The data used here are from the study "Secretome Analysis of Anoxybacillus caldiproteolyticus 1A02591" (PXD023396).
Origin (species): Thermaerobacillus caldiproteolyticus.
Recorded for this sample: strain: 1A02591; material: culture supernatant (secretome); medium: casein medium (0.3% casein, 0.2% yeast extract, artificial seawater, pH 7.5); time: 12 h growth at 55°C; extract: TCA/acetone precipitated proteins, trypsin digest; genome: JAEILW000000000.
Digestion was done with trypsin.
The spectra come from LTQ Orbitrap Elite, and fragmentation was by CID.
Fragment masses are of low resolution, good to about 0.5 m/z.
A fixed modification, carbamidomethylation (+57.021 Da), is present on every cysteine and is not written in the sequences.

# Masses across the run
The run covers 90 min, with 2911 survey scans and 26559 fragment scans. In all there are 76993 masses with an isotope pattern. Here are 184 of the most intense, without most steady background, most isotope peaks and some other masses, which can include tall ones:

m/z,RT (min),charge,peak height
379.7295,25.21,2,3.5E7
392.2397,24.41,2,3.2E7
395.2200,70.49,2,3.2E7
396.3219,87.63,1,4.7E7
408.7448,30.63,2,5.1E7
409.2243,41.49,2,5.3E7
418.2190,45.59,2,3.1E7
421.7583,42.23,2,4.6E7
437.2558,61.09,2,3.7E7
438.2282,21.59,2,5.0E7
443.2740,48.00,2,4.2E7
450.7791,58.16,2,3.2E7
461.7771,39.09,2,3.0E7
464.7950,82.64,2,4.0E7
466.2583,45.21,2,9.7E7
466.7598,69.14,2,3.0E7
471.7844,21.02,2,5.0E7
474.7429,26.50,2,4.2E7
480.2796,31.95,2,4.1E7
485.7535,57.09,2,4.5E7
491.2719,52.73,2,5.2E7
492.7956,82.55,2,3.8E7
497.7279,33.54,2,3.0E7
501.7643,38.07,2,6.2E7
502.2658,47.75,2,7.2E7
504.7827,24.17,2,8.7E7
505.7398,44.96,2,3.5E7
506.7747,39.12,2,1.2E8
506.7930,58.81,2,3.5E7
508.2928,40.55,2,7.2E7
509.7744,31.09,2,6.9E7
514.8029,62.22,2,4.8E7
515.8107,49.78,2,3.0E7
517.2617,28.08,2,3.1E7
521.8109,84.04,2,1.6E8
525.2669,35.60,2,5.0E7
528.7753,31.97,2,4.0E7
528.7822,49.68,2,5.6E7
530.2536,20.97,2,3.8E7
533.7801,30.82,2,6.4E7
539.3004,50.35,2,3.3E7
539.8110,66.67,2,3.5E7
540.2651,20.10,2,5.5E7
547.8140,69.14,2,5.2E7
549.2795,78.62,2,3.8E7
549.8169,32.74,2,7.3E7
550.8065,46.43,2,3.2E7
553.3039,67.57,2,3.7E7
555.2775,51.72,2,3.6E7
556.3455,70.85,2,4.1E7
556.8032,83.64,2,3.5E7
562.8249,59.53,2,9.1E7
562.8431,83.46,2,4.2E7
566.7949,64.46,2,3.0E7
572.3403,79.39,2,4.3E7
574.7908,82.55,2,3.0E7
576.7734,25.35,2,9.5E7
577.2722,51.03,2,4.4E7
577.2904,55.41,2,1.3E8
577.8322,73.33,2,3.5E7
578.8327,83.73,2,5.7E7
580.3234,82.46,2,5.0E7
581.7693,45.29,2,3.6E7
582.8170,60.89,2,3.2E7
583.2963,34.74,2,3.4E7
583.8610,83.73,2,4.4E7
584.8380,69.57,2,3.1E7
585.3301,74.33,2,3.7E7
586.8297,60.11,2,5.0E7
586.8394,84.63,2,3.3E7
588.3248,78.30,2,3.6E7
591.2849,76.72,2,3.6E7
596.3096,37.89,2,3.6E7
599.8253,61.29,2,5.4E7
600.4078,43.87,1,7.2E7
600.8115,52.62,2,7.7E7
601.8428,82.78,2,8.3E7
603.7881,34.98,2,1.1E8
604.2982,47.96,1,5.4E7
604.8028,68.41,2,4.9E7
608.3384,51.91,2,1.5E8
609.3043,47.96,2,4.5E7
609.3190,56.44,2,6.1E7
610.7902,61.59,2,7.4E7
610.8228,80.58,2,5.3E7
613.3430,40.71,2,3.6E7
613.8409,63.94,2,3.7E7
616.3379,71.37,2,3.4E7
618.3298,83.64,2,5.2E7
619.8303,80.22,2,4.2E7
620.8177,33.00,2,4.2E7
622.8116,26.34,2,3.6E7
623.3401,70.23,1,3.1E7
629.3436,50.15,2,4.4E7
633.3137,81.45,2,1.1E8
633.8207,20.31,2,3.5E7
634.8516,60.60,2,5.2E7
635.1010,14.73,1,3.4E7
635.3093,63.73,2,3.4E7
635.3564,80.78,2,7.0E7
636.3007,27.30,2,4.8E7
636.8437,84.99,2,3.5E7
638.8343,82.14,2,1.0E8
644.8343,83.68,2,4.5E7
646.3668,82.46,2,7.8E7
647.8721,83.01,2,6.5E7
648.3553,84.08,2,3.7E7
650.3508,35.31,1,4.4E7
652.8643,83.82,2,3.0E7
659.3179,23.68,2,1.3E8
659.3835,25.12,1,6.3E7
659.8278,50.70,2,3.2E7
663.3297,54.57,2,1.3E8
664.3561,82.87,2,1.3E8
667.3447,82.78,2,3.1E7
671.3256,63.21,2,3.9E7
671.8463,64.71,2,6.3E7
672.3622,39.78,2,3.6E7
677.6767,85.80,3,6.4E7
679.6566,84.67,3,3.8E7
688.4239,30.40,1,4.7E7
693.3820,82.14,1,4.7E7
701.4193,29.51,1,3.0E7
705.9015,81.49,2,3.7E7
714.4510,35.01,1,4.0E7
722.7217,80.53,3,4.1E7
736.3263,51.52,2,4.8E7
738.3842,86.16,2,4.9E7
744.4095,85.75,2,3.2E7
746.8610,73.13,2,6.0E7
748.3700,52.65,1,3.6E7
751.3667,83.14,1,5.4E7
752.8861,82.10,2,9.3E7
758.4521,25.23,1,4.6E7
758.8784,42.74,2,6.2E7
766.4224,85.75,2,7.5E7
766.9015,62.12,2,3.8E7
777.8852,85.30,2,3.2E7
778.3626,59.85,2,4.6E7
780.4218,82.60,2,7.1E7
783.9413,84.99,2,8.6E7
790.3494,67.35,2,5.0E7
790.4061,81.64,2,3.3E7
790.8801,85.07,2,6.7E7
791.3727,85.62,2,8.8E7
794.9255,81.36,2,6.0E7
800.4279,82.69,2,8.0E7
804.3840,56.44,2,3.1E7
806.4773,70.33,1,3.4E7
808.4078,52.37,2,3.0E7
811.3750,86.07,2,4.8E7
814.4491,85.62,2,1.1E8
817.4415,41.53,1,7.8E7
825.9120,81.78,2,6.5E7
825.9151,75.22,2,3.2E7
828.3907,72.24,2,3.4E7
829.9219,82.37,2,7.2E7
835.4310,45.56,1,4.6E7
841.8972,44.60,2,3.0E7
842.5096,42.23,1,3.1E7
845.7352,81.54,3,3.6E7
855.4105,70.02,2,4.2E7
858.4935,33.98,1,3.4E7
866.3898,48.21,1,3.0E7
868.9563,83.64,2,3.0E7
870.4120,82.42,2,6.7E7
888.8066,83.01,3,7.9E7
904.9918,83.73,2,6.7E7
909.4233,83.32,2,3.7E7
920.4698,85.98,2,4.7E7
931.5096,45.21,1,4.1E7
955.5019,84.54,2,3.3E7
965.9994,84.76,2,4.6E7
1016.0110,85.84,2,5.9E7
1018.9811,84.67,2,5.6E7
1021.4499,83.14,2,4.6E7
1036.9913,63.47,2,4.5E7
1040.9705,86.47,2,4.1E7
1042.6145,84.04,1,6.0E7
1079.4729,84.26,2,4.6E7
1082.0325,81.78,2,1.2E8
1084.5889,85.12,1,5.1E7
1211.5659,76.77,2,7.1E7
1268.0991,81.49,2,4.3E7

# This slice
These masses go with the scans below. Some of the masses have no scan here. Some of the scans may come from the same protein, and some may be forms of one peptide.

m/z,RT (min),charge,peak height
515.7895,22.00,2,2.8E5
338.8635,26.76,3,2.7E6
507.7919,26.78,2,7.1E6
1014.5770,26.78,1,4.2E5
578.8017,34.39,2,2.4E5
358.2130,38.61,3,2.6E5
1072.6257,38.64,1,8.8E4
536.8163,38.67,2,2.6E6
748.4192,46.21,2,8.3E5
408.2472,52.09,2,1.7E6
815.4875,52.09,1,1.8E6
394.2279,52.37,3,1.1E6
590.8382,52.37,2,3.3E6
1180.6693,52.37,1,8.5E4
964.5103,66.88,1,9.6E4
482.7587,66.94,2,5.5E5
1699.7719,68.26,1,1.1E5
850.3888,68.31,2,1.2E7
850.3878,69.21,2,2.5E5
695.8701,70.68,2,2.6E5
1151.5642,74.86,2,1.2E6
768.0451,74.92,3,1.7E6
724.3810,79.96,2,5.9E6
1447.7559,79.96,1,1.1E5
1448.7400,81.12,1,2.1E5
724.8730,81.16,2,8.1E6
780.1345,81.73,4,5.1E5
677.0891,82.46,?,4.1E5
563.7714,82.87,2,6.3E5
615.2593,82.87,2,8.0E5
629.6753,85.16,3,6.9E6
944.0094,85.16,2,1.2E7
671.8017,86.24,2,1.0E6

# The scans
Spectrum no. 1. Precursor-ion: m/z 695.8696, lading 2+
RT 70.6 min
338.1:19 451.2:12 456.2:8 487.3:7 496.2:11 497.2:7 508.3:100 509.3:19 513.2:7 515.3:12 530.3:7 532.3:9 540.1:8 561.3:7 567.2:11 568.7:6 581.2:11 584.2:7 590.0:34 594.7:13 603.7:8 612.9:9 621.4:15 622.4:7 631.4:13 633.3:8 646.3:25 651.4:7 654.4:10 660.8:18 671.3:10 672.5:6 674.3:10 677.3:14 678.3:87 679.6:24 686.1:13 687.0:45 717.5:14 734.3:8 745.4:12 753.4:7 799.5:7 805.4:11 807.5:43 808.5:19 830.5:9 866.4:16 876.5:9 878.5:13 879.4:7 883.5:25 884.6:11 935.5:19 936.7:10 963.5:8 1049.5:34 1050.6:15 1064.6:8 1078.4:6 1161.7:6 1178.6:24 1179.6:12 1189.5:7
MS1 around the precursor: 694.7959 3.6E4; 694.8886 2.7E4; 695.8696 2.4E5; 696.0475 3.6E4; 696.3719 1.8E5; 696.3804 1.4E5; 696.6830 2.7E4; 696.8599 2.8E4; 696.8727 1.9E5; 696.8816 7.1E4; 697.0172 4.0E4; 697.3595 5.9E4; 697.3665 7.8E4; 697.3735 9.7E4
Peptide candidates:
1) VLENGAEGIGLYR	confident, 99%
Interpreted peaks: y2 = 338.1; y3 = 451.2; b4 = 456.2; b5-NH3 = 496.2; y4 = 508.3; y4 iso1 = 509.3; b5 = 513.2; b6-NH3 = 567.2; b6 = 584.2; y11^2+ = 590.0; y5 = 621.4; y5 iso1 = 622.4; y12^2+ = 646.3; y6 = 678.3; parent-H2O^2+ = 687.0; b8-NH3 = 753.4; y7 = 807.5; y7 iso1 = 808.5; b9-NH3 = 866.4; y8 = 878.5; y8 iso1 = 879.4; b9 = 883.5; b9 iso1 = 884.6; y9 = 935.5; y10 = 1049.5; y10 iso1 = 1050.6; y11 = 1178.6; y11 iso1 = 1179.6

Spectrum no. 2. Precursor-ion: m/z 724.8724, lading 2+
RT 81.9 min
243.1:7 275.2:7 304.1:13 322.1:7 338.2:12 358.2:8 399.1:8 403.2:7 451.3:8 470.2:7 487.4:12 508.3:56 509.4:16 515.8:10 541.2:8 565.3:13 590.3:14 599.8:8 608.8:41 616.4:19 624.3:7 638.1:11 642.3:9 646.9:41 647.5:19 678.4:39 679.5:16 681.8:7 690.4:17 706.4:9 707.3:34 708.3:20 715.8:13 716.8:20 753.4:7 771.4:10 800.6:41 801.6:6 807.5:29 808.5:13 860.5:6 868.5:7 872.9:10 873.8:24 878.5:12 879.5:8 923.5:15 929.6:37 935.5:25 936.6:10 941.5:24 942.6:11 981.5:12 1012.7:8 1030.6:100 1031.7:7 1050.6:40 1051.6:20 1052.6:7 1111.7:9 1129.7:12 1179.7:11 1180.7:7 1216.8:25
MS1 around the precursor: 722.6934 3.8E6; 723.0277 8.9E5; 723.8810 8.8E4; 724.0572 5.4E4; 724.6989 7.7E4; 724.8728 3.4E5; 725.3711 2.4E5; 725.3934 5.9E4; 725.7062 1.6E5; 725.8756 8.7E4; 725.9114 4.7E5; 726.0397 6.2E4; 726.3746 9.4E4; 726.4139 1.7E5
Relative to scan 1, this peptide measures about 58.01 Da heavier. The peaks in common include that scan's y2, y3, y4, y6, y7, y8, y9 and y11^2+. Shifted by that mass: scan 1's b6 to 642.3 (b7 here), b9 to 941.5 (b10 here).
Peptide candidates:
1) GVLEN(deam)GAEGIGLYR	confident, 98%
Interpreted peaks: y2 = 338.2; b4 = 399.1; y3 = 451.3; y4 = 508.3; y4 iso1 = 509.4; y11^2+ = 590.3; b7-H2O = 624.3; b7 = 642.3; y12^2+ = 646.9; y6 = 678.4; y6 iso1 = 679.5; parent-H2O^2+ = 715.8; b8-H2O = 753.4; b8 = 771.4; y7 = 807.5; y7 iso1 = 808.5; y8-H2O = 860.5; y8 = 878.5; y8 iso1 = 879.5; b10-H2O = 923.5; y9 = 935.5; y9 iso1 = 936.6; b10 = 941.5; b10 iso1 = 942.6; b11-NH3 = 981.5; y10 = 1050.6; y10 iso1 = 1051.6; b12 = 1111.7; y11 = 1179.7; y11 iso1 = 1180.7

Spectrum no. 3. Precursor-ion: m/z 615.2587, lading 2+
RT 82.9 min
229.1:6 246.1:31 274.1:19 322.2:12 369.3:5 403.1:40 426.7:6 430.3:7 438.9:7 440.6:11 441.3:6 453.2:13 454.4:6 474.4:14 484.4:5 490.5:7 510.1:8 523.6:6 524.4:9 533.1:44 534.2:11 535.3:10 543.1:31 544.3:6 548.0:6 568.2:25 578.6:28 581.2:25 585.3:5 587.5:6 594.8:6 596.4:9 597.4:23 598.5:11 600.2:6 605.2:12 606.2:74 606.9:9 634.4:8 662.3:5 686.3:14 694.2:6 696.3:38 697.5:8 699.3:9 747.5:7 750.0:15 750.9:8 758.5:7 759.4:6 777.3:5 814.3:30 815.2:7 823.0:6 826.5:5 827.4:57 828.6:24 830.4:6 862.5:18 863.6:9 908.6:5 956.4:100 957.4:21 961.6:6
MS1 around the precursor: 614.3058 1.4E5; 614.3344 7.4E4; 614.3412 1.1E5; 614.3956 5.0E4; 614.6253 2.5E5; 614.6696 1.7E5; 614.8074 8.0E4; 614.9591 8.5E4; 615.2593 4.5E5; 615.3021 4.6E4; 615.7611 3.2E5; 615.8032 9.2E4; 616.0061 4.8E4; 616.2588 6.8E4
Peptide candidates:
1) CLEMQDMFR	confident, 99%
Interpreted peaks: a2 = 246.1; b2 = 274.1; y2 = 322.2; b3 = 403.1; y3 = 453.2; b4 = 534.2; y4 = 568.2; parent-H2O^2+ = 606.2; b5 = 662.3; y5 = 696.3; y5 iso1 = 697.5; b6 = 777.3; y6 = 827.4; y6 iso1 = 828.6; y7 = 956.4; y7 iso1 = 957.4

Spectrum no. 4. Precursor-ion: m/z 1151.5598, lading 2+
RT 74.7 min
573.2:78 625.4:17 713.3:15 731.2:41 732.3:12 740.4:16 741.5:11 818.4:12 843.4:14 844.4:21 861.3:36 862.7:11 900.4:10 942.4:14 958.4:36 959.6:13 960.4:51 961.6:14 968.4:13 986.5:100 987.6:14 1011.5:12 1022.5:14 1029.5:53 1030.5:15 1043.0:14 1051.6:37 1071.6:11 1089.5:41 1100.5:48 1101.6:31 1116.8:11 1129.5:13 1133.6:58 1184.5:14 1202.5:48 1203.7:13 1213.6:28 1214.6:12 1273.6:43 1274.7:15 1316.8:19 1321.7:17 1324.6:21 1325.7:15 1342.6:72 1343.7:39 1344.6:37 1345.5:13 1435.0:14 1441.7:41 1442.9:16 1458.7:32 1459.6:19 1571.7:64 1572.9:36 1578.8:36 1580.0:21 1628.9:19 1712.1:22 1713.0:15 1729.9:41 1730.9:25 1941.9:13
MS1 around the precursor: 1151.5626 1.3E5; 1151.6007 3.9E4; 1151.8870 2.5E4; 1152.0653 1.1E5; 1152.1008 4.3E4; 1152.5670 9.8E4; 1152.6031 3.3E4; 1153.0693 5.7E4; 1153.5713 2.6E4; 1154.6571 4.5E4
Peptide candidates:
1) TVTSDGYHVELAANIGTPDDVK	confident, 99%
Interpreted peaks: y5 = 573.2; y7-H2O = 713.3; y7 = 731.2; y7 iso1 = 732.3; b8-H2O = 843.4; y8 = 844.4; b8 = 861.3; y17^2+ = 900.4; b9-H2O = 942.4; y9 = 958.4; y9 iso1 = 959.6; b9 = 960.4; b9 iso1 = 961.6; y10-H2O = 1011.5; y10 = 1029.5; y10 iso1 = 1030.5; y20^2+ = 1051.6; b10-H2O = 1071.6; b10 = 1089.5; y11 = 1100.5; y11 iso1 = 1101.6; b11-H2O = 1184.5; b11 = 1202.5; b11 iso1 = 1203.7; y12 = 1213.6; y12 iso1 = 1214.6; b12 = 1273.6; b12 iso1 = 1274.7; y13-H2O = 1324.6; y13-H2O iso1 = 1325.7; y13 = 1342.6; y13 iso1 = 1343.7; y14 = 1441.7; b14 = 1458.7; b14 iso1 = 1459.6; b15 = 1571.7; b15 iso1 = 1572.9; y15 = 1578.8; b17 = 1729.9; b17 iso1 = 1730.9; b19 = 1941.9

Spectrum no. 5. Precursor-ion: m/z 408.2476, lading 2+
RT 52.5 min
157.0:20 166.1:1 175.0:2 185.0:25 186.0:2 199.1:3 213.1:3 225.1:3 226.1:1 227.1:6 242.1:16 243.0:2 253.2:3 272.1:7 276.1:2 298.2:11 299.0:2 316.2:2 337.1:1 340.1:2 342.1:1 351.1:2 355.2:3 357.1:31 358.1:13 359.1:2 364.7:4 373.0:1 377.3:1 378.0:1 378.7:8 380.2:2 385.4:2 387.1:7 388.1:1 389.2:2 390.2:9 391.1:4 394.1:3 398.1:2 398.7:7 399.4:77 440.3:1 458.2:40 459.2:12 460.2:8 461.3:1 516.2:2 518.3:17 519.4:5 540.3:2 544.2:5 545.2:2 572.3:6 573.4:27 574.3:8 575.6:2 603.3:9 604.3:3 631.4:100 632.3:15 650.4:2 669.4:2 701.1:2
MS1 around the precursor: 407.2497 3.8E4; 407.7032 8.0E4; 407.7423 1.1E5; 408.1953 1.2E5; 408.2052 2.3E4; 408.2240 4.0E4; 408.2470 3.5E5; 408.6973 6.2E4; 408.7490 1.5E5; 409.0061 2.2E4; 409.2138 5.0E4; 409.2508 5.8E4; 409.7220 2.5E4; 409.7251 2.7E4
Peptide candidates:
1) AILLEEK	fairly confident, 95%
Interpreted peaks: a2 = 157.0; b2 = 185.0; y2 = 276.1; b3 = 298.2; y5^2+ = 316.2; y3-H2O = 387.1; parent-H2O^2+ = 399.4; y4 = 518.3; y4 iso1 = 519.4; y5 = 631.4; y5 iso1 = 632.3

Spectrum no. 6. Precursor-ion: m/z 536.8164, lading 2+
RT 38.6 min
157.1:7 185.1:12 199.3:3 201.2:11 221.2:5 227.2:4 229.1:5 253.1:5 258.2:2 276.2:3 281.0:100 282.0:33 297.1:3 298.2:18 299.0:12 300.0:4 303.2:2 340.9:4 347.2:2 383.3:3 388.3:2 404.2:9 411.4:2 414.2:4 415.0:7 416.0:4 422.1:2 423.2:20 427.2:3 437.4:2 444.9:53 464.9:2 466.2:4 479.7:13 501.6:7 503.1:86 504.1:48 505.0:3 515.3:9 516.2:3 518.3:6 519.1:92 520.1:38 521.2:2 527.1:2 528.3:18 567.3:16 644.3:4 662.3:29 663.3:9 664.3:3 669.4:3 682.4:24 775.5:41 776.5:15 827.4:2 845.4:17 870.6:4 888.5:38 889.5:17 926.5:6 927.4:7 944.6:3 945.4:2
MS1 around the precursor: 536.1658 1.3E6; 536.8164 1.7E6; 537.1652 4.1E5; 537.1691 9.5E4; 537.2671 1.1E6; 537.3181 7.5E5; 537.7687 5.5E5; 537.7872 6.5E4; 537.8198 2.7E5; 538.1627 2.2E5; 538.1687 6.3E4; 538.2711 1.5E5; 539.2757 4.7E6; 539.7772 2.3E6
Relative to scan 5, this peptide measures about 257.14 Da heavier. Shared peaks include scan 5's b2, b3 and y2. Shifted by that mass, divided by the ion's charge: scan 5's y4 to 775.5 (y6 here), y5 to 888.5 (y7 here), y5^2+ to 444.9 (y7^2+ here).
Peptide candidates:
1) AILLEEKEK	confident, 99%
Interpreted peaks: a2 = 157.1; b2 = 185.1; y2-H2O = 258.2; y2 = 276.2; b3 = 298.2; a4 = 383.3; y3 = 404.2; b4 = 411.4; y7^2+ = 444.9; y4-H2O = 515.3; y5-H2O = 644.3; y5 = 662.3; y5 iso1 = 663.3; b6 = 669.4; y6 = 775.5; y6 iso1 = 776.5; y7-H2O = 870.6; y7 = 888.5; y7 iso1 = 889.5; b8 = 926.5

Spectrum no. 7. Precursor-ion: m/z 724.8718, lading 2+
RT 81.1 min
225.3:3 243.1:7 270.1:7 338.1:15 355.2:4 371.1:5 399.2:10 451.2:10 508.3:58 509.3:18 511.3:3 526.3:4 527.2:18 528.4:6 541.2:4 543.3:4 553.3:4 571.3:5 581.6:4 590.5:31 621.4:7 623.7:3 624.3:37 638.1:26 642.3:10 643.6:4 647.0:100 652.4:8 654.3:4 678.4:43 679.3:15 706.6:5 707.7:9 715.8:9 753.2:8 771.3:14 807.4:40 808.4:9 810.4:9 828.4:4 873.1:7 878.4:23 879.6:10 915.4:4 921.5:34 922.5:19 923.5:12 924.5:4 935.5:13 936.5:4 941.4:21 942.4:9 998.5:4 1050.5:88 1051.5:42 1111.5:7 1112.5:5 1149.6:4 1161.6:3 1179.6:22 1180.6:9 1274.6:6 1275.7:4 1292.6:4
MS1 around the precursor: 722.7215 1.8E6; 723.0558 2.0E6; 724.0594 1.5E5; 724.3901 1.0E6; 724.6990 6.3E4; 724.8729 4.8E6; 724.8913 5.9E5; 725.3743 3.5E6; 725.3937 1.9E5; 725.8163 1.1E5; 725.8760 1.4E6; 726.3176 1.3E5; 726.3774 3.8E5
Same precursor as scan 2. The peaks in common include scan 2's y6, y7, y8, y9, y10, y11, y11^2+ and y12^2+.
Peptide candidates:
1) GVLEN(deam)GAEGIGLYR	confident, 99%
Interpreted peaks: b3 = 270.1; y2 = 338.1; a4 = 371.1; b4 = 399.2; y3 = 451.2; y4 = 508.3; y4 iso1 = 509.3; a6 = 543.3; b6-H2O = 553.3; b6 = 571.3; y11^2+ = 590.5; y5 = 621.4; b7-H2O = 624.3; b7 = 642.3; y12^2+ = 647.0; y6 = 678.4; y6 iso1 = 679.3; parent-H2O^2+ = 715.8; b8-H2O = 753.2; b8 = 771.3; y7 = 807.4; y7 iso1 = 808.4; b9-H2O = 810.4; b9 = 828.4; y8 = 878.4; y9 = 935.5; y9 iso1 = 936.5; b10 = 941.4; b10 iso1 = 942.4; b11 = 998.5; y10 = 1050.5; y10 iso1 = 1051.5; b12 = 1111.5; b12 iso1 = 1112.5; y11-H2O = 1161.6; y11 = 1179.6; y11 iso1 = 1180.6; y12 = 1292.6

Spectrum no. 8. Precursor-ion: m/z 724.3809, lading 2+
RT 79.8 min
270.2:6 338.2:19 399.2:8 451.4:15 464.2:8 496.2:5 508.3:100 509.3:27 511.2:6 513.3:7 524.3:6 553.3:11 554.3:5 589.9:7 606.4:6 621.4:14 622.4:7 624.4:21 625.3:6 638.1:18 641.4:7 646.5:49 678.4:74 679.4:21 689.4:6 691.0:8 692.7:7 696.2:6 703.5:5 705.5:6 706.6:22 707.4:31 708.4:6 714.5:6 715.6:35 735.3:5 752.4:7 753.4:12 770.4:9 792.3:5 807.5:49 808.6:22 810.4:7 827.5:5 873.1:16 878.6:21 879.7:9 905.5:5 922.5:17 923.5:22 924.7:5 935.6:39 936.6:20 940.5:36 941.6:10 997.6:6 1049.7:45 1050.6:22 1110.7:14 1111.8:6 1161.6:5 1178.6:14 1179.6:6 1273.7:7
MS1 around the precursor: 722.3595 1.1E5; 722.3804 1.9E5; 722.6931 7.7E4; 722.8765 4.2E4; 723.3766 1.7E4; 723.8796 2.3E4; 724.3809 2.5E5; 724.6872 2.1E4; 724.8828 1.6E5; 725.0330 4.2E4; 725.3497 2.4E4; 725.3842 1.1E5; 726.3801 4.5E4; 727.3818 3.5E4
Compared with scan 7, the neutral mass is about 0.98 Da lighter. Shared peaks include that scan's y3, y4, y5, y6, y7, y8, y9 and y12^2+.
Peptide candidates:
1) GVLENGAEGIGLYR	confident, 99%
Interpreted peaks: b3 = 270.2; y2 = 338.2; b4 = 399.2; y3 = 451.4; b5-NH3 = 496.2; y4 = 508.3; y4 iso1 = 509.3; b5 = 513.3; b6-NH3 = 553.3; b6-NH3 iso1 = 554.3; y11^2+ = 589.9; y5 = 621.4; y5 iso1 = 622.4; b7-NH3 = 624.4; b7-NH3 iso1 = 625.3; b7 = 641.4; y12^2+ = 646.5; y6 = 678.4; y6 iso1 = 679.4; y13^2+ = 696.2; parent-H2O^2+ = 715.6; b8-H2O = 752.4; b8-NH3 = 753.4; b8 = 770.4; y7 = 807.5; y7 iso1 = 808.6; b9-NH3 = 810.4; b9 = 827.5; y8 = 878.6; y8 iso1 = 879.7; b10-H2O = 922.5; b10-NH3 = 923.5; b10-NH3 iso1 = 924.7; y9 = 935.6; y9 iso1 = 936.6; b10 = 940.5; b10 iso1 = 941.6; b11 = 997.6; y10 = 1049.7; y10 iso1 = 1050.6; b12 = 1110.7; b12 iso1 = 1111.8; y11-NH3 = 1161.6; y11 = 1178.6; y11 iso1 = 1179.6; b13 = 1273.7

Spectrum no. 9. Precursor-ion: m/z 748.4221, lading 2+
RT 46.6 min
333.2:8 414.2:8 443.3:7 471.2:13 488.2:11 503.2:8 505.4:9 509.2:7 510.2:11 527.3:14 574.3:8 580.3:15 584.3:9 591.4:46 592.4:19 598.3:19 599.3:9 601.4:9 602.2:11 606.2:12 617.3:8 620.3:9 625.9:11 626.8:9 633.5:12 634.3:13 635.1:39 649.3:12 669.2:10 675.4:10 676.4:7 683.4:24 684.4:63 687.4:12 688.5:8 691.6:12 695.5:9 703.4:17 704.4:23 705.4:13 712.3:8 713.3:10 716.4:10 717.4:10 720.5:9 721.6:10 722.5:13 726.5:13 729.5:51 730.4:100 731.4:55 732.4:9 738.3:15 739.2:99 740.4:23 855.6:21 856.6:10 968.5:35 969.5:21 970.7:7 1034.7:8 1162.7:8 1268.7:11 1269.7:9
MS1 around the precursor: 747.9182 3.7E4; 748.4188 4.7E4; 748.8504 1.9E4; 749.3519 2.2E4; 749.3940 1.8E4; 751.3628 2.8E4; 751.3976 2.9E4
Peptide candidates:
1) LISNVIDAAHKEGK via the M+1 peak	confident, 99%
Interpreted peaks: y3 = 333.2; y4-H2O = 443.3; b5-H2O = 509.2; b5-NH3 = 510.2; b5 = 527.3; y11^2+ = 591.4; y5 = 598.3; y5 iso1 = 599.3; y12^2+ = 635.1; y13^2+ = 691.6; parent-H2O^2+ = 739.2; y7 = 740.4; y9 = 968.5; y9 iso1 = 969.5; b11 = 1162.7; y12 = 1268.7; y12 iso1 = 1269.7

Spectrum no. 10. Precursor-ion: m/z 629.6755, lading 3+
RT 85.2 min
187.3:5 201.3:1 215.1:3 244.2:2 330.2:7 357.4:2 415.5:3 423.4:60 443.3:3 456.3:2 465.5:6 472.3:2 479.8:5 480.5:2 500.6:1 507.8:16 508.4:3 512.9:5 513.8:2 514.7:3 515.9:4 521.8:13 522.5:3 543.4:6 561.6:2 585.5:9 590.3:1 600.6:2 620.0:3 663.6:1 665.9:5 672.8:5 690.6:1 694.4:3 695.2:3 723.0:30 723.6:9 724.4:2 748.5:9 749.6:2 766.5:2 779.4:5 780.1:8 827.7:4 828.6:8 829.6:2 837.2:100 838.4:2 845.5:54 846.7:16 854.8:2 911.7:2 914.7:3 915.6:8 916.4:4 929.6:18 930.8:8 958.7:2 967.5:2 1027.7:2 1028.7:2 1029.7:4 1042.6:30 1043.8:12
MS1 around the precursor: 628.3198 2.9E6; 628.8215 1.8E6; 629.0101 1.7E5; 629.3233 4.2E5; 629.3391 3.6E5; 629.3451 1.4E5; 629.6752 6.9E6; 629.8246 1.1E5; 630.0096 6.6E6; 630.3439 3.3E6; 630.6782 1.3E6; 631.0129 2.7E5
Peptide candidates:
1) TLDIGGDKELPYLDLPK	confident, 99%
Interpreted peaks: a2 = 187.3; b2 = 215.1; y2 = 244.2; b3 = 330.2; y3 = 357.4; y7^2+ = 423.4; b4 = 443.3; b9-H2O^2+ = 456.3; b9^2+ = 465.5; y4 = 472.3; y8^2+ = 479.8; b10^2+ = 521.8; y5 = 585.5; y11^2+ = 665.9; y12^2+ = 694.4; y13^2+ = 723.0; y6 = 748.5; y6 iso1 = 749.6; y14^2+ = 779.4; y15^2+ = 837.2; y7 = 845.5; y7 iso1 = 846.7; b9 = 929.6; b9 iso1 = 930.8; y8 = 958.7; b10 = 1042.6; b10 iso1 = 1043.8

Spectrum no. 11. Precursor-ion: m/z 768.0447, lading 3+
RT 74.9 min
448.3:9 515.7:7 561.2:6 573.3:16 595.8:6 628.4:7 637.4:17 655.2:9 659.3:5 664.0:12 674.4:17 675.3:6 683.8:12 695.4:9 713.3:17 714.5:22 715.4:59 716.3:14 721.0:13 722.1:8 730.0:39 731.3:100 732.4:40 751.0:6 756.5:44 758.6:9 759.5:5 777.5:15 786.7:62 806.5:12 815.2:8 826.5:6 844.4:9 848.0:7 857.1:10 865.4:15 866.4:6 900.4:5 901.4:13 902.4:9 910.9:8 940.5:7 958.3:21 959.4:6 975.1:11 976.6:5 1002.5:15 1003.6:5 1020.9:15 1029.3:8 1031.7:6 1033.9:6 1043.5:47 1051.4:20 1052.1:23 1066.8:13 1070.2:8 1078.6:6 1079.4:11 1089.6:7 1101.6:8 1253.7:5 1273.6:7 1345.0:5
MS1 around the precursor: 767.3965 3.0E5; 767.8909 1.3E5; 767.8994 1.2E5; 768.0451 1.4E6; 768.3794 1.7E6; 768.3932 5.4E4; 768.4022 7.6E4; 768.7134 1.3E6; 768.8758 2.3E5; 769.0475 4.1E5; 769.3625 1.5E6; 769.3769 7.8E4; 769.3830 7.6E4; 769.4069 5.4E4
The same neutral mass as scan 4, in a different charge state and at about the same time. Shared peaks include that scan's b10, b12, y5, y7, y8, y9 and y20^2+.
Peptide candidates:
1) TVTSDGYHVELAANIGTPDDVK	confident, 99%
Interpreted peaks: b6 = 561.2; y5 = 573.3; b12-H2O^2+ = 628.4; b12^2+ = 637.4; b13-H2O^2+ = 664.0; y6 = 674.4; y6 iso1 = 675.3; y7-H2O = 713.3; b14-H2O^2+ = 721.0; b14^2+ = 730.0; y7 = 731.3; y7 iso1 = 732.4; b15-H2O^2+ = 777.5; b15^2+ = 786.7; b16^2+ = 815.2; y8-H2O = 826.5; y8 = 844.4; b17^2+ = 865.4; y9-H2O = 940.5; y9 = 958.3; y9 iso1 = 959.4; y20^2+ = 1051.4; b21^2+ = 1078.6; b10 = 1089.6; b12 = 1273.6

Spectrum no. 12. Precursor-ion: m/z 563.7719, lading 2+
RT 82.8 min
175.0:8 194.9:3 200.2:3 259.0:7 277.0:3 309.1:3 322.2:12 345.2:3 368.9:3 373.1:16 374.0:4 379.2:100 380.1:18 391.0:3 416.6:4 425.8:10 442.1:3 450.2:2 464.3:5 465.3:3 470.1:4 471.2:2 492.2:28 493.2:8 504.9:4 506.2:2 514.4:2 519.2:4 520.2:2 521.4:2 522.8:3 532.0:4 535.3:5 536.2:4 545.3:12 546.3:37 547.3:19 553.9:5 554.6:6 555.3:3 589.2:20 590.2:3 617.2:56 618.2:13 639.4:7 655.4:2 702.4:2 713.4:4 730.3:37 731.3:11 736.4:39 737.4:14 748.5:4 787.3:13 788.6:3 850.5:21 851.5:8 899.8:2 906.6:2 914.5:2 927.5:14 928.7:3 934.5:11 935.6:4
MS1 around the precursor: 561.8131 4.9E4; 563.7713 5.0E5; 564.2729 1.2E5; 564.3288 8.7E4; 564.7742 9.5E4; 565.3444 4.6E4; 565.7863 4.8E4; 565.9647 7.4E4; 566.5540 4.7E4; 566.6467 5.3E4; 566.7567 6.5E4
Peptide candidates:
1) EM(ox)NPFLGFR	confident, 99%
Interpreted peaks: y1 = 175.0; b2-H2O = 259.0; b2 = 277.0; y2 = 322.2; b3-H2O = 373.1; y3 = 379.2; y3 iso1 = 380.1; b3 = 391.0; y7^2+ = 425.8; b4-H2O = 470.1; y4 = 492.2; y4 iso1 = 493.2; b5-H2O = 617.2; y5 = 639.4; b6-H2O = 730.3; y6 = 736.4; y6 iso1 = 737.4; b7-H2O = 787.3; y7 = 850.5; y7 iso1 = 851.5; b8-H2O = 934.5; b8-H2O iso1 = 935.6

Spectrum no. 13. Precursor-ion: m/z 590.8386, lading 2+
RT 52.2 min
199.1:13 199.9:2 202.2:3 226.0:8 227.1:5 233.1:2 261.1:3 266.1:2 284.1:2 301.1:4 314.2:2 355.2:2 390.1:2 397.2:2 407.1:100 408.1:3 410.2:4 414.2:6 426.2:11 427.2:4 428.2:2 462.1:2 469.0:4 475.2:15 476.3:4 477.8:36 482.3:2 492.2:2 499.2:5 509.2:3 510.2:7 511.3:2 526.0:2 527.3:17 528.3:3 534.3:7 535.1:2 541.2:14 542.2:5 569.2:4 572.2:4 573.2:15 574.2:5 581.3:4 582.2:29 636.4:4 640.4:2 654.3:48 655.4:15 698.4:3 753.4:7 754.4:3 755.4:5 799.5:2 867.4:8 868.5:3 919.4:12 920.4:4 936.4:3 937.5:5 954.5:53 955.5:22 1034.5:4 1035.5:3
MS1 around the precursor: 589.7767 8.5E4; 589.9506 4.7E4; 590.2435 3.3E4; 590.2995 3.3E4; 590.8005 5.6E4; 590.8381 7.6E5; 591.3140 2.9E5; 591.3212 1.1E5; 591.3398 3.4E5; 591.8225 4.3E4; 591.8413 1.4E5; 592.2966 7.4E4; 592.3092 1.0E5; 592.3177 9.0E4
Peptide candidates:
1) LISNVIDAAHK	confident, 99%
Interpreted peaks: a2 = 199.1; y2-H2O = 266.1; y2 = 284.1; b3 = 314.2; y3 = 355.2; b4-H2O = 410.2; y4 = 426.2; y4 iso1 = 427.2; b4 = 428.2; y9^2+ = 477.8; b5-H2O = 509.2; b5-NH3 = 510.2; b5-NH3 iso1 = 511.3; b5 = 527.3; b5 iso1 = 528.3; y10^2+ = 534.3; y5 = 541.2; y5 iso1 = 542.2; y6-H2O = 636.4; b6 = 640.4; y6 = 654.3; y6 iso1 = 655.4; y7 = 753.4; y7 iso1 = 754.4; b7 = 755.4; y8 = 867.4; y8 iso1 = 868.5; y9-H2O = 936.4; y9-NH3 = 937.5; y9 = 954.5; y9 iso1 = 955.5; b10 = 1034.5; b10 iso1 = 1035.5

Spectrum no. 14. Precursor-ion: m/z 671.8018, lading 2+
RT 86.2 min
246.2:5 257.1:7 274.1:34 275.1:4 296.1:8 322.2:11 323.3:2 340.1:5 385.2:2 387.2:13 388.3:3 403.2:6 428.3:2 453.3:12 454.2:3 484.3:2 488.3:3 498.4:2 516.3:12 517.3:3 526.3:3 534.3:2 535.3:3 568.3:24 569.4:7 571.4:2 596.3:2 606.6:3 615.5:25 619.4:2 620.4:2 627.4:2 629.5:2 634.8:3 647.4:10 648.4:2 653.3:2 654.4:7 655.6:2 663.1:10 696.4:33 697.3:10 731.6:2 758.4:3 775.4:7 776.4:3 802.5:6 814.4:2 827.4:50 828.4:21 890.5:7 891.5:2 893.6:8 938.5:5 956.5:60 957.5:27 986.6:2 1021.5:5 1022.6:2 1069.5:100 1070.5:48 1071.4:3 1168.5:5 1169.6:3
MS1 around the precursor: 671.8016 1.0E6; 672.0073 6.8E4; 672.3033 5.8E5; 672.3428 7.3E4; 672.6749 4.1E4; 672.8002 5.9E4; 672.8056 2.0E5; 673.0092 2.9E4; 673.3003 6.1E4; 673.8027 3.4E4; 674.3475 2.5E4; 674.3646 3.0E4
Against scan 3, this peptide measures about 113.09 Da heavier. Recurring here: that scan's y2, y3, y4, y5, y6 and y7. Shifted by that mass: that scan's b2 to 387.2 (b3 here), b3 to 516.3 (b4 here), b4 to 647.4 (b5 here), b5 to 775.4 (b6 here), b6 to 890.5 (b7 here).
Peptide candidates:
1) LCLEMQDMFR	confident, 99%
Interpreted peaks: a2 = 246.2; b2 = 274.1; y2 = 322.2; b3 = 387.2; b3 iso1 = 388.3; y3 = 453.3; y3 iso1 = 454.2; a4 = 488.3; b4-H2O = 498.4; b4 = 516.3; b4 iso1 = 517.3; y8^2+ = 535.3; y4 = 568.3; y4 iso1 = 569.4; y9^2+ = 615.5; a5 = 619.4; b5 = 647.4; b5 iso1 = 648.4; parent-H2O^2+ = 663.1; y5 = 696.4; y5 iso1 = 697.3; b6-NH3 = 758.4; b6 = 775.4; b6 iso1 = 776.4; y6 = 827.4; y6 iso1 = 828.4; b7 = 890.5; b7 iso1 = 891.5; y7-H2O = 938.5; y7 = 956.5; y7 iso1 = 957.5; b8 = 1021.5; b8 iso1 = 1022.6; y8 = 1069.5; y8 iso1 = 1070.5; b9 = 1168.5; b9 iso1 = 1169.6

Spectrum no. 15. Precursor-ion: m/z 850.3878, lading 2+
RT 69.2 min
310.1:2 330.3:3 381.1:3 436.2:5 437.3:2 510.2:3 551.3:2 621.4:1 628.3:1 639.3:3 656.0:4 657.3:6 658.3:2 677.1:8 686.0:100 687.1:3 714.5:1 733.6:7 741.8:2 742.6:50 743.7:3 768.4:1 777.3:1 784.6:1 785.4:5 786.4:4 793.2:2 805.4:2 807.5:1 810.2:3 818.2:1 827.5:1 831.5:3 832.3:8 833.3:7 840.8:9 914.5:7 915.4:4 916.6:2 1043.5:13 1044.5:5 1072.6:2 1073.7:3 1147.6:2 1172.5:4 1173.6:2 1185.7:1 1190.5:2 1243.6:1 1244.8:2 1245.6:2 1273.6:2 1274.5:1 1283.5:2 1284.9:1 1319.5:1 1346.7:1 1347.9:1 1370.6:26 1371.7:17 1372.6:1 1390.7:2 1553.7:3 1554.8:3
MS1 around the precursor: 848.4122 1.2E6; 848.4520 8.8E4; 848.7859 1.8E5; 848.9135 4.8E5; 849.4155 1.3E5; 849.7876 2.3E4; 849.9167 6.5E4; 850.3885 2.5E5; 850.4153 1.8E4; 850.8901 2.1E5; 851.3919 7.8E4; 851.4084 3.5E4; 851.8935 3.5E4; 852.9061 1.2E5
Peptide candidates:
1) SELPTEEEQFEAYK	confident, 99%
Interpreted peaks: y2 = 310.1; b3 = 330.3; y3 = 381.1; y11^2+ = 686.0; y12^2+ = 742.6; y6 = 785.4; b7 = 786.4; y7 = 914.5; b8 = 915.4; b8 iso1 = 916.6; y8 or b9 = 1043.5; b10 = 1190.5; y10 = 1273.6; y10 iso1 = 1274.5; y11 = 1370.6; y11 iso1 = 1371.7; b12 = 1390.7; b13 = 1553.7; b13 iso1 = 1554.8

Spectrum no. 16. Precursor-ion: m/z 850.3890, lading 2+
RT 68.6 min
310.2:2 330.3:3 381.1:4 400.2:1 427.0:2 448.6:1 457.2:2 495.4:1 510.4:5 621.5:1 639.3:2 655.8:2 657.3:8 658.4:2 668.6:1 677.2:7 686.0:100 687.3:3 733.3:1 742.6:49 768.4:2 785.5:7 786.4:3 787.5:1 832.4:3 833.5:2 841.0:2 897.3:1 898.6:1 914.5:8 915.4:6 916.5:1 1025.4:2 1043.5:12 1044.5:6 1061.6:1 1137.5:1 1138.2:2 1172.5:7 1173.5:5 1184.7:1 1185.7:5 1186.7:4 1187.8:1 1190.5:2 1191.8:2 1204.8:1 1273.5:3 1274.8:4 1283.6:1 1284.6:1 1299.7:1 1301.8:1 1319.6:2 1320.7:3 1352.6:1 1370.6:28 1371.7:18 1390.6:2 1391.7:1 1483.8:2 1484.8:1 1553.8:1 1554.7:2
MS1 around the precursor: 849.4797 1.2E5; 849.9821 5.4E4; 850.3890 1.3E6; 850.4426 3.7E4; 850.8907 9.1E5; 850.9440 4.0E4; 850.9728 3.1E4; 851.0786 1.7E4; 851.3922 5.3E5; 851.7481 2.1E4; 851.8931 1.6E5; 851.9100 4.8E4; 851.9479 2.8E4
The same precursor as scan 15. Shared peaks include that scan's y2, y3, y6, y7, y10, y11, y11^2+ and y12^2+.
Peptide candidates:
1) SELPTEEEQFEAYK	confident, 99%
Interpreted peaks: y2 = 310.2; b3 = 330.3; y3 = 381.1; y5 or b6 = 657.3; y11^2+ = 686.0; y12^2+ = 742.6; y6 = 785.5; b7 = 786.4; b7 iso1 = 787.5; y7 = 914.5; b8 = 915.4; b8 iso1 = 916.5; y8 or b9 = 1043.5; b10 = 1190.5; y10 = 1273.5; b11 = 1319.6; y11 = 1370.6; y11 iso1 = 1371.7; b12 = 1390.6; b12 iso1 = 1391.7

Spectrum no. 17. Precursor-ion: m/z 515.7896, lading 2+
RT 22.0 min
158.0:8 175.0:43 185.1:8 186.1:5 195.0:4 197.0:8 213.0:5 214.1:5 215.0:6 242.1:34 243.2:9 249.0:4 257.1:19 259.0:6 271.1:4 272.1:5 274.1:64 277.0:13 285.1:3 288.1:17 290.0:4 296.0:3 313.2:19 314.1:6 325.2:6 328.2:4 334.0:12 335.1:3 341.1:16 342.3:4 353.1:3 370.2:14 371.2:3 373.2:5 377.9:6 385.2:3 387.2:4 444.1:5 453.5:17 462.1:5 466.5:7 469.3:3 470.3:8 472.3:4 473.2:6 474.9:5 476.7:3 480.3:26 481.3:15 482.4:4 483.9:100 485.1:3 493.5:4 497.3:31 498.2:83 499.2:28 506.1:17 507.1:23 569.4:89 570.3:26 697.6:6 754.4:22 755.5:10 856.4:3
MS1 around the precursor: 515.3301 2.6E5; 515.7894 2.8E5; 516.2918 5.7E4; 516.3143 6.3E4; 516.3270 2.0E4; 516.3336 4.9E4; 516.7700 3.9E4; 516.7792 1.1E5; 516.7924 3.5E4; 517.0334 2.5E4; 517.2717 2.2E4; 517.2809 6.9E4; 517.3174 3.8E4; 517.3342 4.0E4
Peptide candidates:
1) M(ox)EGKPVVVR	confident, 99%
Interpreted peaks: y1-NH3 = 158.0; y1 = 175.0; a2 = 249.0; y2-NH3 = 257.1; b2-H2O = 259.0; y2 = 274.1; b2 = 277.0; y5^2+ = 285.1; b3 = 334.0; y3 = 373.2; b4-H2O = 444.1; b4 = 462.1; y4 = 472.3; parent-H2O^2+ = 507.1; y5 = 569.4; y5 iso1 = 570.3; y7 = 754.4; y7 iso1 = 755.5; b8 = 856.4

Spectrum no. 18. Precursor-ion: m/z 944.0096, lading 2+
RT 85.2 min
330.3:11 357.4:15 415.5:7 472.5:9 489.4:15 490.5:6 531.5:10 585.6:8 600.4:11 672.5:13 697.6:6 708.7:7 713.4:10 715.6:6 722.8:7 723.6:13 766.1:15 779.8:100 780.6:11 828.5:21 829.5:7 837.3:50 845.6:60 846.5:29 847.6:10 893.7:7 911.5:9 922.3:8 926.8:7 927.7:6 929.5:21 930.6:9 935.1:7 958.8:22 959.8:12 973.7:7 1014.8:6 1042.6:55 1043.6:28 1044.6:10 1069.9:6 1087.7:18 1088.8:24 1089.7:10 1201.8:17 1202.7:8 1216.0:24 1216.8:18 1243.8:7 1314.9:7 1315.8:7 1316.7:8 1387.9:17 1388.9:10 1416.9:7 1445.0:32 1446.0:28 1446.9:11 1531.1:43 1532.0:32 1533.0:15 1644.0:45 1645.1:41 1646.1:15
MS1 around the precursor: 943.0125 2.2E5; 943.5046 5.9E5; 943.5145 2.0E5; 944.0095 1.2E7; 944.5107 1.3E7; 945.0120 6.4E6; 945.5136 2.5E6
Same neutral mass as scan 10, in a different charge state and at about the same time. Recurring here: that scan's b10, y3, y4, y5, y7, y8, y14^2+ and y15^2+.
Peptide candidates:
1) TLDIGGDKELPYLDLPK	confident, 99%
Interpreted peaks: b3 = 330.3; y3 = 357.4; a4 = 415.5; y4 = 472.5; y5 = 585.6; b7 = 672.5; b13^2+ = 708.7; b14^2+ = 766.1; y14^2+ = 779.8; y15^2+ = 837.3; y7 = 845.6; y7 iso1 = 846.5; y16^2+ = 893.7; b9 = 929.5; b9 iso1 = 930.6; parent-H2O^2+ = 935.1; y8 = 958.8; y8 iso1 = 959.8; a10 = 1014.8; b10 = 1042.6; b10 iso1 = 1043.6; y9-H2O = 1069.9; y9 = 1087.7; y10 = 1216.0; y10 iso1 = 1216.8; y12 = 1387.9; y12 iso1 = 1388.9; y13 = 1445.0; y13 iso1 = 1446.0; b14 = 1531.1; b14 iso1 = 1532.0; b15 = 1644.0; b15 iso1 = 1645.1

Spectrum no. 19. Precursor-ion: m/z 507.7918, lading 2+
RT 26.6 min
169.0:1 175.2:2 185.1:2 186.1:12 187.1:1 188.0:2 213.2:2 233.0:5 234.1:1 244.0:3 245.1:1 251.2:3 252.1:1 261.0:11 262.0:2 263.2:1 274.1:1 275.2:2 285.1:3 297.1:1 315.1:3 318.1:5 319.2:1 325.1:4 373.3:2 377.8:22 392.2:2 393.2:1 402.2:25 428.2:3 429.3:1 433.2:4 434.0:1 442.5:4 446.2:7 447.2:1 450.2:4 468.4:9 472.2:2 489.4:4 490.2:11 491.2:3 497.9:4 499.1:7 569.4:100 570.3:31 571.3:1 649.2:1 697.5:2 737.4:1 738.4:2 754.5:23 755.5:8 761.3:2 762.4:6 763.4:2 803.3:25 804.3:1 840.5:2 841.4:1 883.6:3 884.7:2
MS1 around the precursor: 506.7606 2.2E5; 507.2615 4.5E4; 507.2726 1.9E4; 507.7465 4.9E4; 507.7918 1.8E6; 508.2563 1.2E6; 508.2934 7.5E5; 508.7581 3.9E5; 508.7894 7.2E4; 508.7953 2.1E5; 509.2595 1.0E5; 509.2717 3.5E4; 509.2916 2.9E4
Against scan 17, this peptide measures about 16.00 Da lighter. Shared peaks include scan 17's y1, y4, y5, y5^2+ and y7. Shifted by that mass: that scan's b2 to 261.0, b3 to 318.1, b4 to 446.2.
Peptide candidates:
1) MEGKPVVVR	confident, 99%
Interpreted peaks: y1 = 175.2; a2 = 233.0; b2-NH3 = 244.0; b2 = 261.0; y5^2+ = 285.1; b3 = 318.1; y7^2+ = 377.8; b4-H2O = 428.2; b4-H2O iso1 = 429.3; y8^2+ = 442.5; b4 = 446.2; b4 iso1 = 447.2; y4 = 472.2; y5 = 569.4; y5 iso1 = 570.3; y7 = 754.5; y7 iso1 = 755.5; y8 = 883.6; y8 iso1 = 884.7

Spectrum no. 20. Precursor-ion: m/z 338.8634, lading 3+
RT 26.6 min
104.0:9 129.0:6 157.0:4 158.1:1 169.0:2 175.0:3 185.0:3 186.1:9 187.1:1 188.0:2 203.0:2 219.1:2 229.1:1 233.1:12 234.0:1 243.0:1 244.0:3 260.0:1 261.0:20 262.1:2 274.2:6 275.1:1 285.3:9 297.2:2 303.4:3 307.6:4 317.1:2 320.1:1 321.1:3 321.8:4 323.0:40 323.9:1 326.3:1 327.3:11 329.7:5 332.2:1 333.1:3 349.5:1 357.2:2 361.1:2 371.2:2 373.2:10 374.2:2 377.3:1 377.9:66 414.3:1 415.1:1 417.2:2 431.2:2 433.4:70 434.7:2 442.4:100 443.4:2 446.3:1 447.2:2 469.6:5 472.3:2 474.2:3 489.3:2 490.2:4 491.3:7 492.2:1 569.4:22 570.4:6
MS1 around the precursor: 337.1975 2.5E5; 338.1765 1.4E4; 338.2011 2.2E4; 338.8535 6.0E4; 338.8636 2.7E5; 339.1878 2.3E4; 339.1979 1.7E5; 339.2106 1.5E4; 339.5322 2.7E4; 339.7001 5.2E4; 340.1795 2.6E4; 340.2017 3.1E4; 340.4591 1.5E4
The same neutral mass as scan 19, in a different charge state and at about the same time. The peaks in common include that scan's b2, y1, y5, y5^2+, y7^2+ and y8^2+.
Peptide candidates:
1) MEGKPVVVR	confident, 99%
Interpreted peaks: imm. M = 104.0; y1-H2O = 157.0; y1 = 175.0; a2 = 233.1; b2 = 261.0; y2 = 274.2; y5^2+ = 285.3; b6^2+ = 321.8; y3 = 373.2; y3 iso1 = 374.2; y7^2+ = 377.9; y8-H2O^2+ = 433.4; y8^2+ = 442.4; y5 = 569.4; y5 iso1 = 570.4

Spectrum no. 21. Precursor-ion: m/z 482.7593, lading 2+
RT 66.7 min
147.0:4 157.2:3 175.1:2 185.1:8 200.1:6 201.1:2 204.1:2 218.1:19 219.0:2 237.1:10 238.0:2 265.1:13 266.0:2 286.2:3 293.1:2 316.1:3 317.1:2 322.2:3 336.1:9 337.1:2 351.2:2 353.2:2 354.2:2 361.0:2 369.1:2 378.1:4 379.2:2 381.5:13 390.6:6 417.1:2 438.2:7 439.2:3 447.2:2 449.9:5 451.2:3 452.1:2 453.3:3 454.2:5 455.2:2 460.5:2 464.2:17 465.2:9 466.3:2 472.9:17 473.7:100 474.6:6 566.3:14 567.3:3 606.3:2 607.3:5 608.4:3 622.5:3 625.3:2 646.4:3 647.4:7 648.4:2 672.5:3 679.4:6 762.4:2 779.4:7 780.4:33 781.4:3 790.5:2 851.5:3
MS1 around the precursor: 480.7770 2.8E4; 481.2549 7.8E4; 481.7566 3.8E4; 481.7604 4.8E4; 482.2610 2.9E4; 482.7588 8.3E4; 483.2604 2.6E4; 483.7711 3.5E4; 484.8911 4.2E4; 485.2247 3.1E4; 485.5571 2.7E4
Peptide candidates:
1) IATLDEFR	confident, 99%
Interpreted peaks: y1 = 175.1; b2 = 185.1; b3 = 286.2; y2 = 322.2; y3 = 451.2; parent-H2O^2+ = 473.7; y4 = 566.3; y4 iso1 = 567.3; b6-H2O = 625.3; y5 = 679.4; y6 = 780.4; y6 iso1 = 781.4; b7 = 790.5; y7 = 851.5

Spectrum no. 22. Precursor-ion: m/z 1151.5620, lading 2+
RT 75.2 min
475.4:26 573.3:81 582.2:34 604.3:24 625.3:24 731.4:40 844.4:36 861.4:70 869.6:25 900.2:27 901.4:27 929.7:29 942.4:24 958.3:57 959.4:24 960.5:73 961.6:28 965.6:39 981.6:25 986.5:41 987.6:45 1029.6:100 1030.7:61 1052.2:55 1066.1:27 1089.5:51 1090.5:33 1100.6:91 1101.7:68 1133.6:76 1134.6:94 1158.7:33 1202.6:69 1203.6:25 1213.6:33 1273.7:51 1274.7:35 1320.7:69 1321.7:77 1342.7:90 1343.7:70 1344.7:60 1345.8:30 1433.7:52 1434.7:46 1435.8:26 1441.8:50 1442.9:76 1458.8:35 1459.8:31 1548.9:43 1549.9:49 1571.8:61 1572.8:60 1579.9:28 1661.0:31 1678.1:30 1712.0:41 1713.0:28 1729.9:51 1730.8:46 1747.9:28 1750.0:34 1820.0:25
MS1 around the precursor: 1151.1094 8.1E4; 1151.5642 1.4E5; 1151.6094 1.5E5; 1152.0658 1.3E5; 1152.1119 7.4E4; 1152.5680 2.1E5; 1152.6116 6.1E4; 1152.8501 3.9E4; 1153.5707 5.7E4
The same neutral mass as scan 11, in a different charge state and at about the same time. The peaks in common include that scan's b10, b12, y5, y7 and y8.
Peptide candidates:
1) TVTSDGYHVELAANIGTPDDVK	fairly confident, 90%
Interpreted peaks: y5 = 573.3; y7 = 731.4; y8 = 844.4; b8 = 861.4; y17^2+ = 900.2; b9-H2O = 942.4; b9 = 960.5; b9 iso1 = 961.6; y10 = 1029.6; y10 iso1 = 1030.7; b10 = 1089.5; b10 iso1 = 1090.5; y11 = 1100.6; y11 iso1 = 1101.7; b11 = 1202.6; b11 iso1 = 1203.6; y12 = 1213.6; b12 = 1273.7; b12 iso1 = 1274.7; y13 = 1342.7; y13 iso1 = 1343.7; y14 = 1441.8; b14 = 1458.8; b14 iso1 = 1459.8; b15 = 1571.8; b15 iso1 = 1572.8; b17 = 1729.9; b17 iso1 = 1730.8

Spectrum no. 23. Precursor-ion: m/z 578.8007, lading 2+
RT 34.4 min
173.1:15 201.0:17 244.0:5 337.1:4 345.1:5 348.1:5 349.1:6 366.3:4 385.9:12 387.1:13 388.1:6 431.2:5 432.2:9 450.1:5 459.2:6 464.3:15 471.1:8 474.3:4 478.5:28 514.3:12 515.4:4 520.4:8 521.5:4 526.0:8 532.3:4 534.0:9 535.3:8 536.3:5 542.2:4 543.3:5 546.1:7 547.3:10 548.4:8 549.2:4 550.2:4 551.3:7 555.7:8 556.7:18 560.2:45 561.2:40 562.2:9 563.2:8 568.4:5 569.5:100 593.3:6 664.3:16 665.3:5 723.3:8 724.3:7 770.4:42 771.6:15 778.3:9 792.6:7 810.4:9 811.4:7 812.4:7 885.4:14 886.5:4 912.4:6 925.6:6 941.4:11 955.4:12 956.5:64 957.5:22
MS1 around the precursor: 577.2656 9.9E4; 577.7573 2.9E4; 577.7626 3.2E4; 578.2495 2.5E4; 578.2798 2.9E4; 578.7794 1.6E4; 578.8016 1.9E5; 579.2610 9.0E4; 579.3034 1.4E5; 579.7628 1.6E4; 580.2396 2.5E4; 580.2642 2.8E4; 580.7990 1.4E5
Peptide candidates:
1) TVADPQAEVAR	confident, 99%
Interpreted peaks: a2 = 173.1; b2 = 201.0; y3 = 345.1; y7^2+ = 385.9; b4 = 387.1; y4 = 474.3; parent-H2O^2+ = 569.5; y7 = 770.4; y7 iso1 = 771.6; b8 = 812.4; y8 = 885.4; y8 iso1 = 886.5; y9 = 956.5; y9 iso1 = 957.5

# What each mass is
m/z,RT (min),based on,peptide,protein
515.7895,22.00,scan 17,M(ox)EGKPVVVR,Phosphoenolpyruvate-protein phosphotransferase (A0A7W0BY37)
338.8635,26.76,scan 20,MEGKPVVVR,Phosphoenolpyruvate-protein phosphotransferase (A0A7W0BY37)
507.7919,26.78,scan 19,MEGKPVVVR,Phosphoenolpyruvate-protein phosphotransferase (A0A7W0BY37)
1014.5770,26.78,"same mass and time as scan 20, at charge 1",MEGKPVVVR,Phosphoenolpyruvate-protein phosphotransferase (A0A7W0BY37)
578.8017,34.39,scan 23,TVADPQAEVAR,Phosphoenolpyruvate-protein phosphotransferase (A0A7W0BY37)
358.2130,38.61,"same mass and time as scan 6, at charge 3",AILLEEKEK,Phosphoenolpyruvate-protein phosphotransferase (A0A7W0BY37)
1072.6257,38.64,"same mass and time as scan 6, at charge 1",AILLEEKEK,Phosphoenolpyruvate-protein phosphotransferase (A0A7W0BY37)
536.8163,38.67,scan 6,AILLEEKEK,Phosphoenolpyruvate-protein phosphotransferase (A0A7W0BY37)
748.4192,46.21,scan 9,LISNVIDAAHKEGK via the M+1 peak,Phosphoenolpyruvate-protein phosphotransferase (A0A7W0BY37)
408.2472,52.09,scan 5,AILLEEK,Phosphoenolpyruvate-protein phosphotransferase (A0A7W0BY37)
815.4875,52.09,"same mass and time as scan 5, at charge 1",AILLEEK,Phosphoenolpyruvate-protein phosphotransferase (A0A7W0BY37)
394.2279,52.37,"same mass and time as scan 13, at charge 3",LISNVIDAAHK,Phosphoenolpyruvate-protein phosphotransferase (A0A7W0BY37)
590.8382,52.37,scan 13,LISNVIDAAHK,Phosphoenolpyruvate-protein phosphotransferase (A0A7W0BY37)
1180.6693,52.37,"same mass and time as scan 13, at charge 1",LISNVIDAAHK,Phosphoenolpyruvate-protein phosphotransferase (A0A7W0BY37)
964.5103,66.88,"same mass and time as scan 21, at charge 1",IATLDEFR,Phosphoenolpyruvate-protein phosphotransferase (A0A7W0BY37)
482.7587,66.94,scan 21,IATLDEFR,Phosphoenolpyruvate-protein phosphotransferase (A0A7W0BY37)
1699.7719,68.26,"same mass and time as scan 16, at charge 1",SELPTEEEQFEAYK,Phosphoenolpyruvate-protein phosphotransferase (A0A7W0BY37)
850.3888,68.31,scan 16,SELPTEEEQFEAYK,Phosphoenolpyruvate-protein phosphotransferase (A0A7W0BY37)
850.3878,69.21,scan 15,SELPTEEEQFEAYK,Phosphoenolpyruvate-protein phosphotransferase (A0A7W0BY37)
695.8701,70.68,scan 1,VLENGAEGIGLYR,Phosphoenolpyruvate-protein phosphotransferase (A0A7W0BY37)
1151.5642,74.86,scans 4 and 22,TVTSDGYHVELAANIGTPDDVK,Phosphoenolpyruvate-protein phosphotransferase (A0A7W0BY37)
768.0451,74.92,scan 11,TVTSDGYHVELAANIGTPDDVK,Phosphoenolpyruvate-protein phosphotransferase (A0A7W0BY37)
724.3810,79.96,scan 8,GVLENGAEGIGLYR,Phosphoenolpyruvate-protein phosphotransferase (A0A7W0BY37)
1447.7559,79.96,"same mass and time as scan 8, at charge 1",GVLENGAEGIGLYR,Phosphoenolpyruvate-protein phosphotransferase (A0A7W0BY37)
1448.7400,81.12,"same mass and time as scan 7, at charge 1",GVLEN(deam)GAEGIGLYR,Phosphoenolpyruvate-protein phosphotransferase (A0A7W0BY37)
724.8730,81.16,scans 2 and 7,GVLEN(deam)GAEGIGLYR,Phosphoenolpyruvate-protein phosphotransferase (A0A7W0BY37)
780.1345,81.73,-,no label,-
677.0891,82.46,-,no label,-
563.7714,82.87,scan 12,EM(ox)NPFLGFR,Phosphoenolpyruvate-protein phosphotransferase (A0A7W0BY37)
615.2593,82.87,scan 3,CLEMQDMFR,Phosphoenolpyruvate-protein phosphotransferase (A0A7W0BY37)
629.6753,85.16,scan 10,TLDIGGDKELPYLDLPK,Phosphoenolpyruvate-protein phosphotransferase (A0A7W0BY37)
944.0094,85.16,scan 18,TLDIGGDKELPYLDLPK,Phosphoenolpyruvate-protein phosphotransferase (A0A7W0BY37)
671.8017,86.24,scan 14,LCLEMQDMFR,Phosphoenolpyruvate-protein phosphotransferase (A0A7W0BY37)

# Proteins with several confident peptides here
- Scans 1, 2, 3, 4, 5, 6, 7, 8, 9, 10, 11, 12, 13, 14, 15, 16, 17, 18, 19, 20, 21, 22 and 23: 15 peptides of Phosphoenolpyruvate-protein phosphotransferase (HNR31_000980, A0A7W0BY37, Thermaerobacillus caldiproteolyticus). These scans cover residues 33-43, 262-297, 306-319, 325-359, 363-372, 394-401, 405-413 and 485-498 of its 573 residues.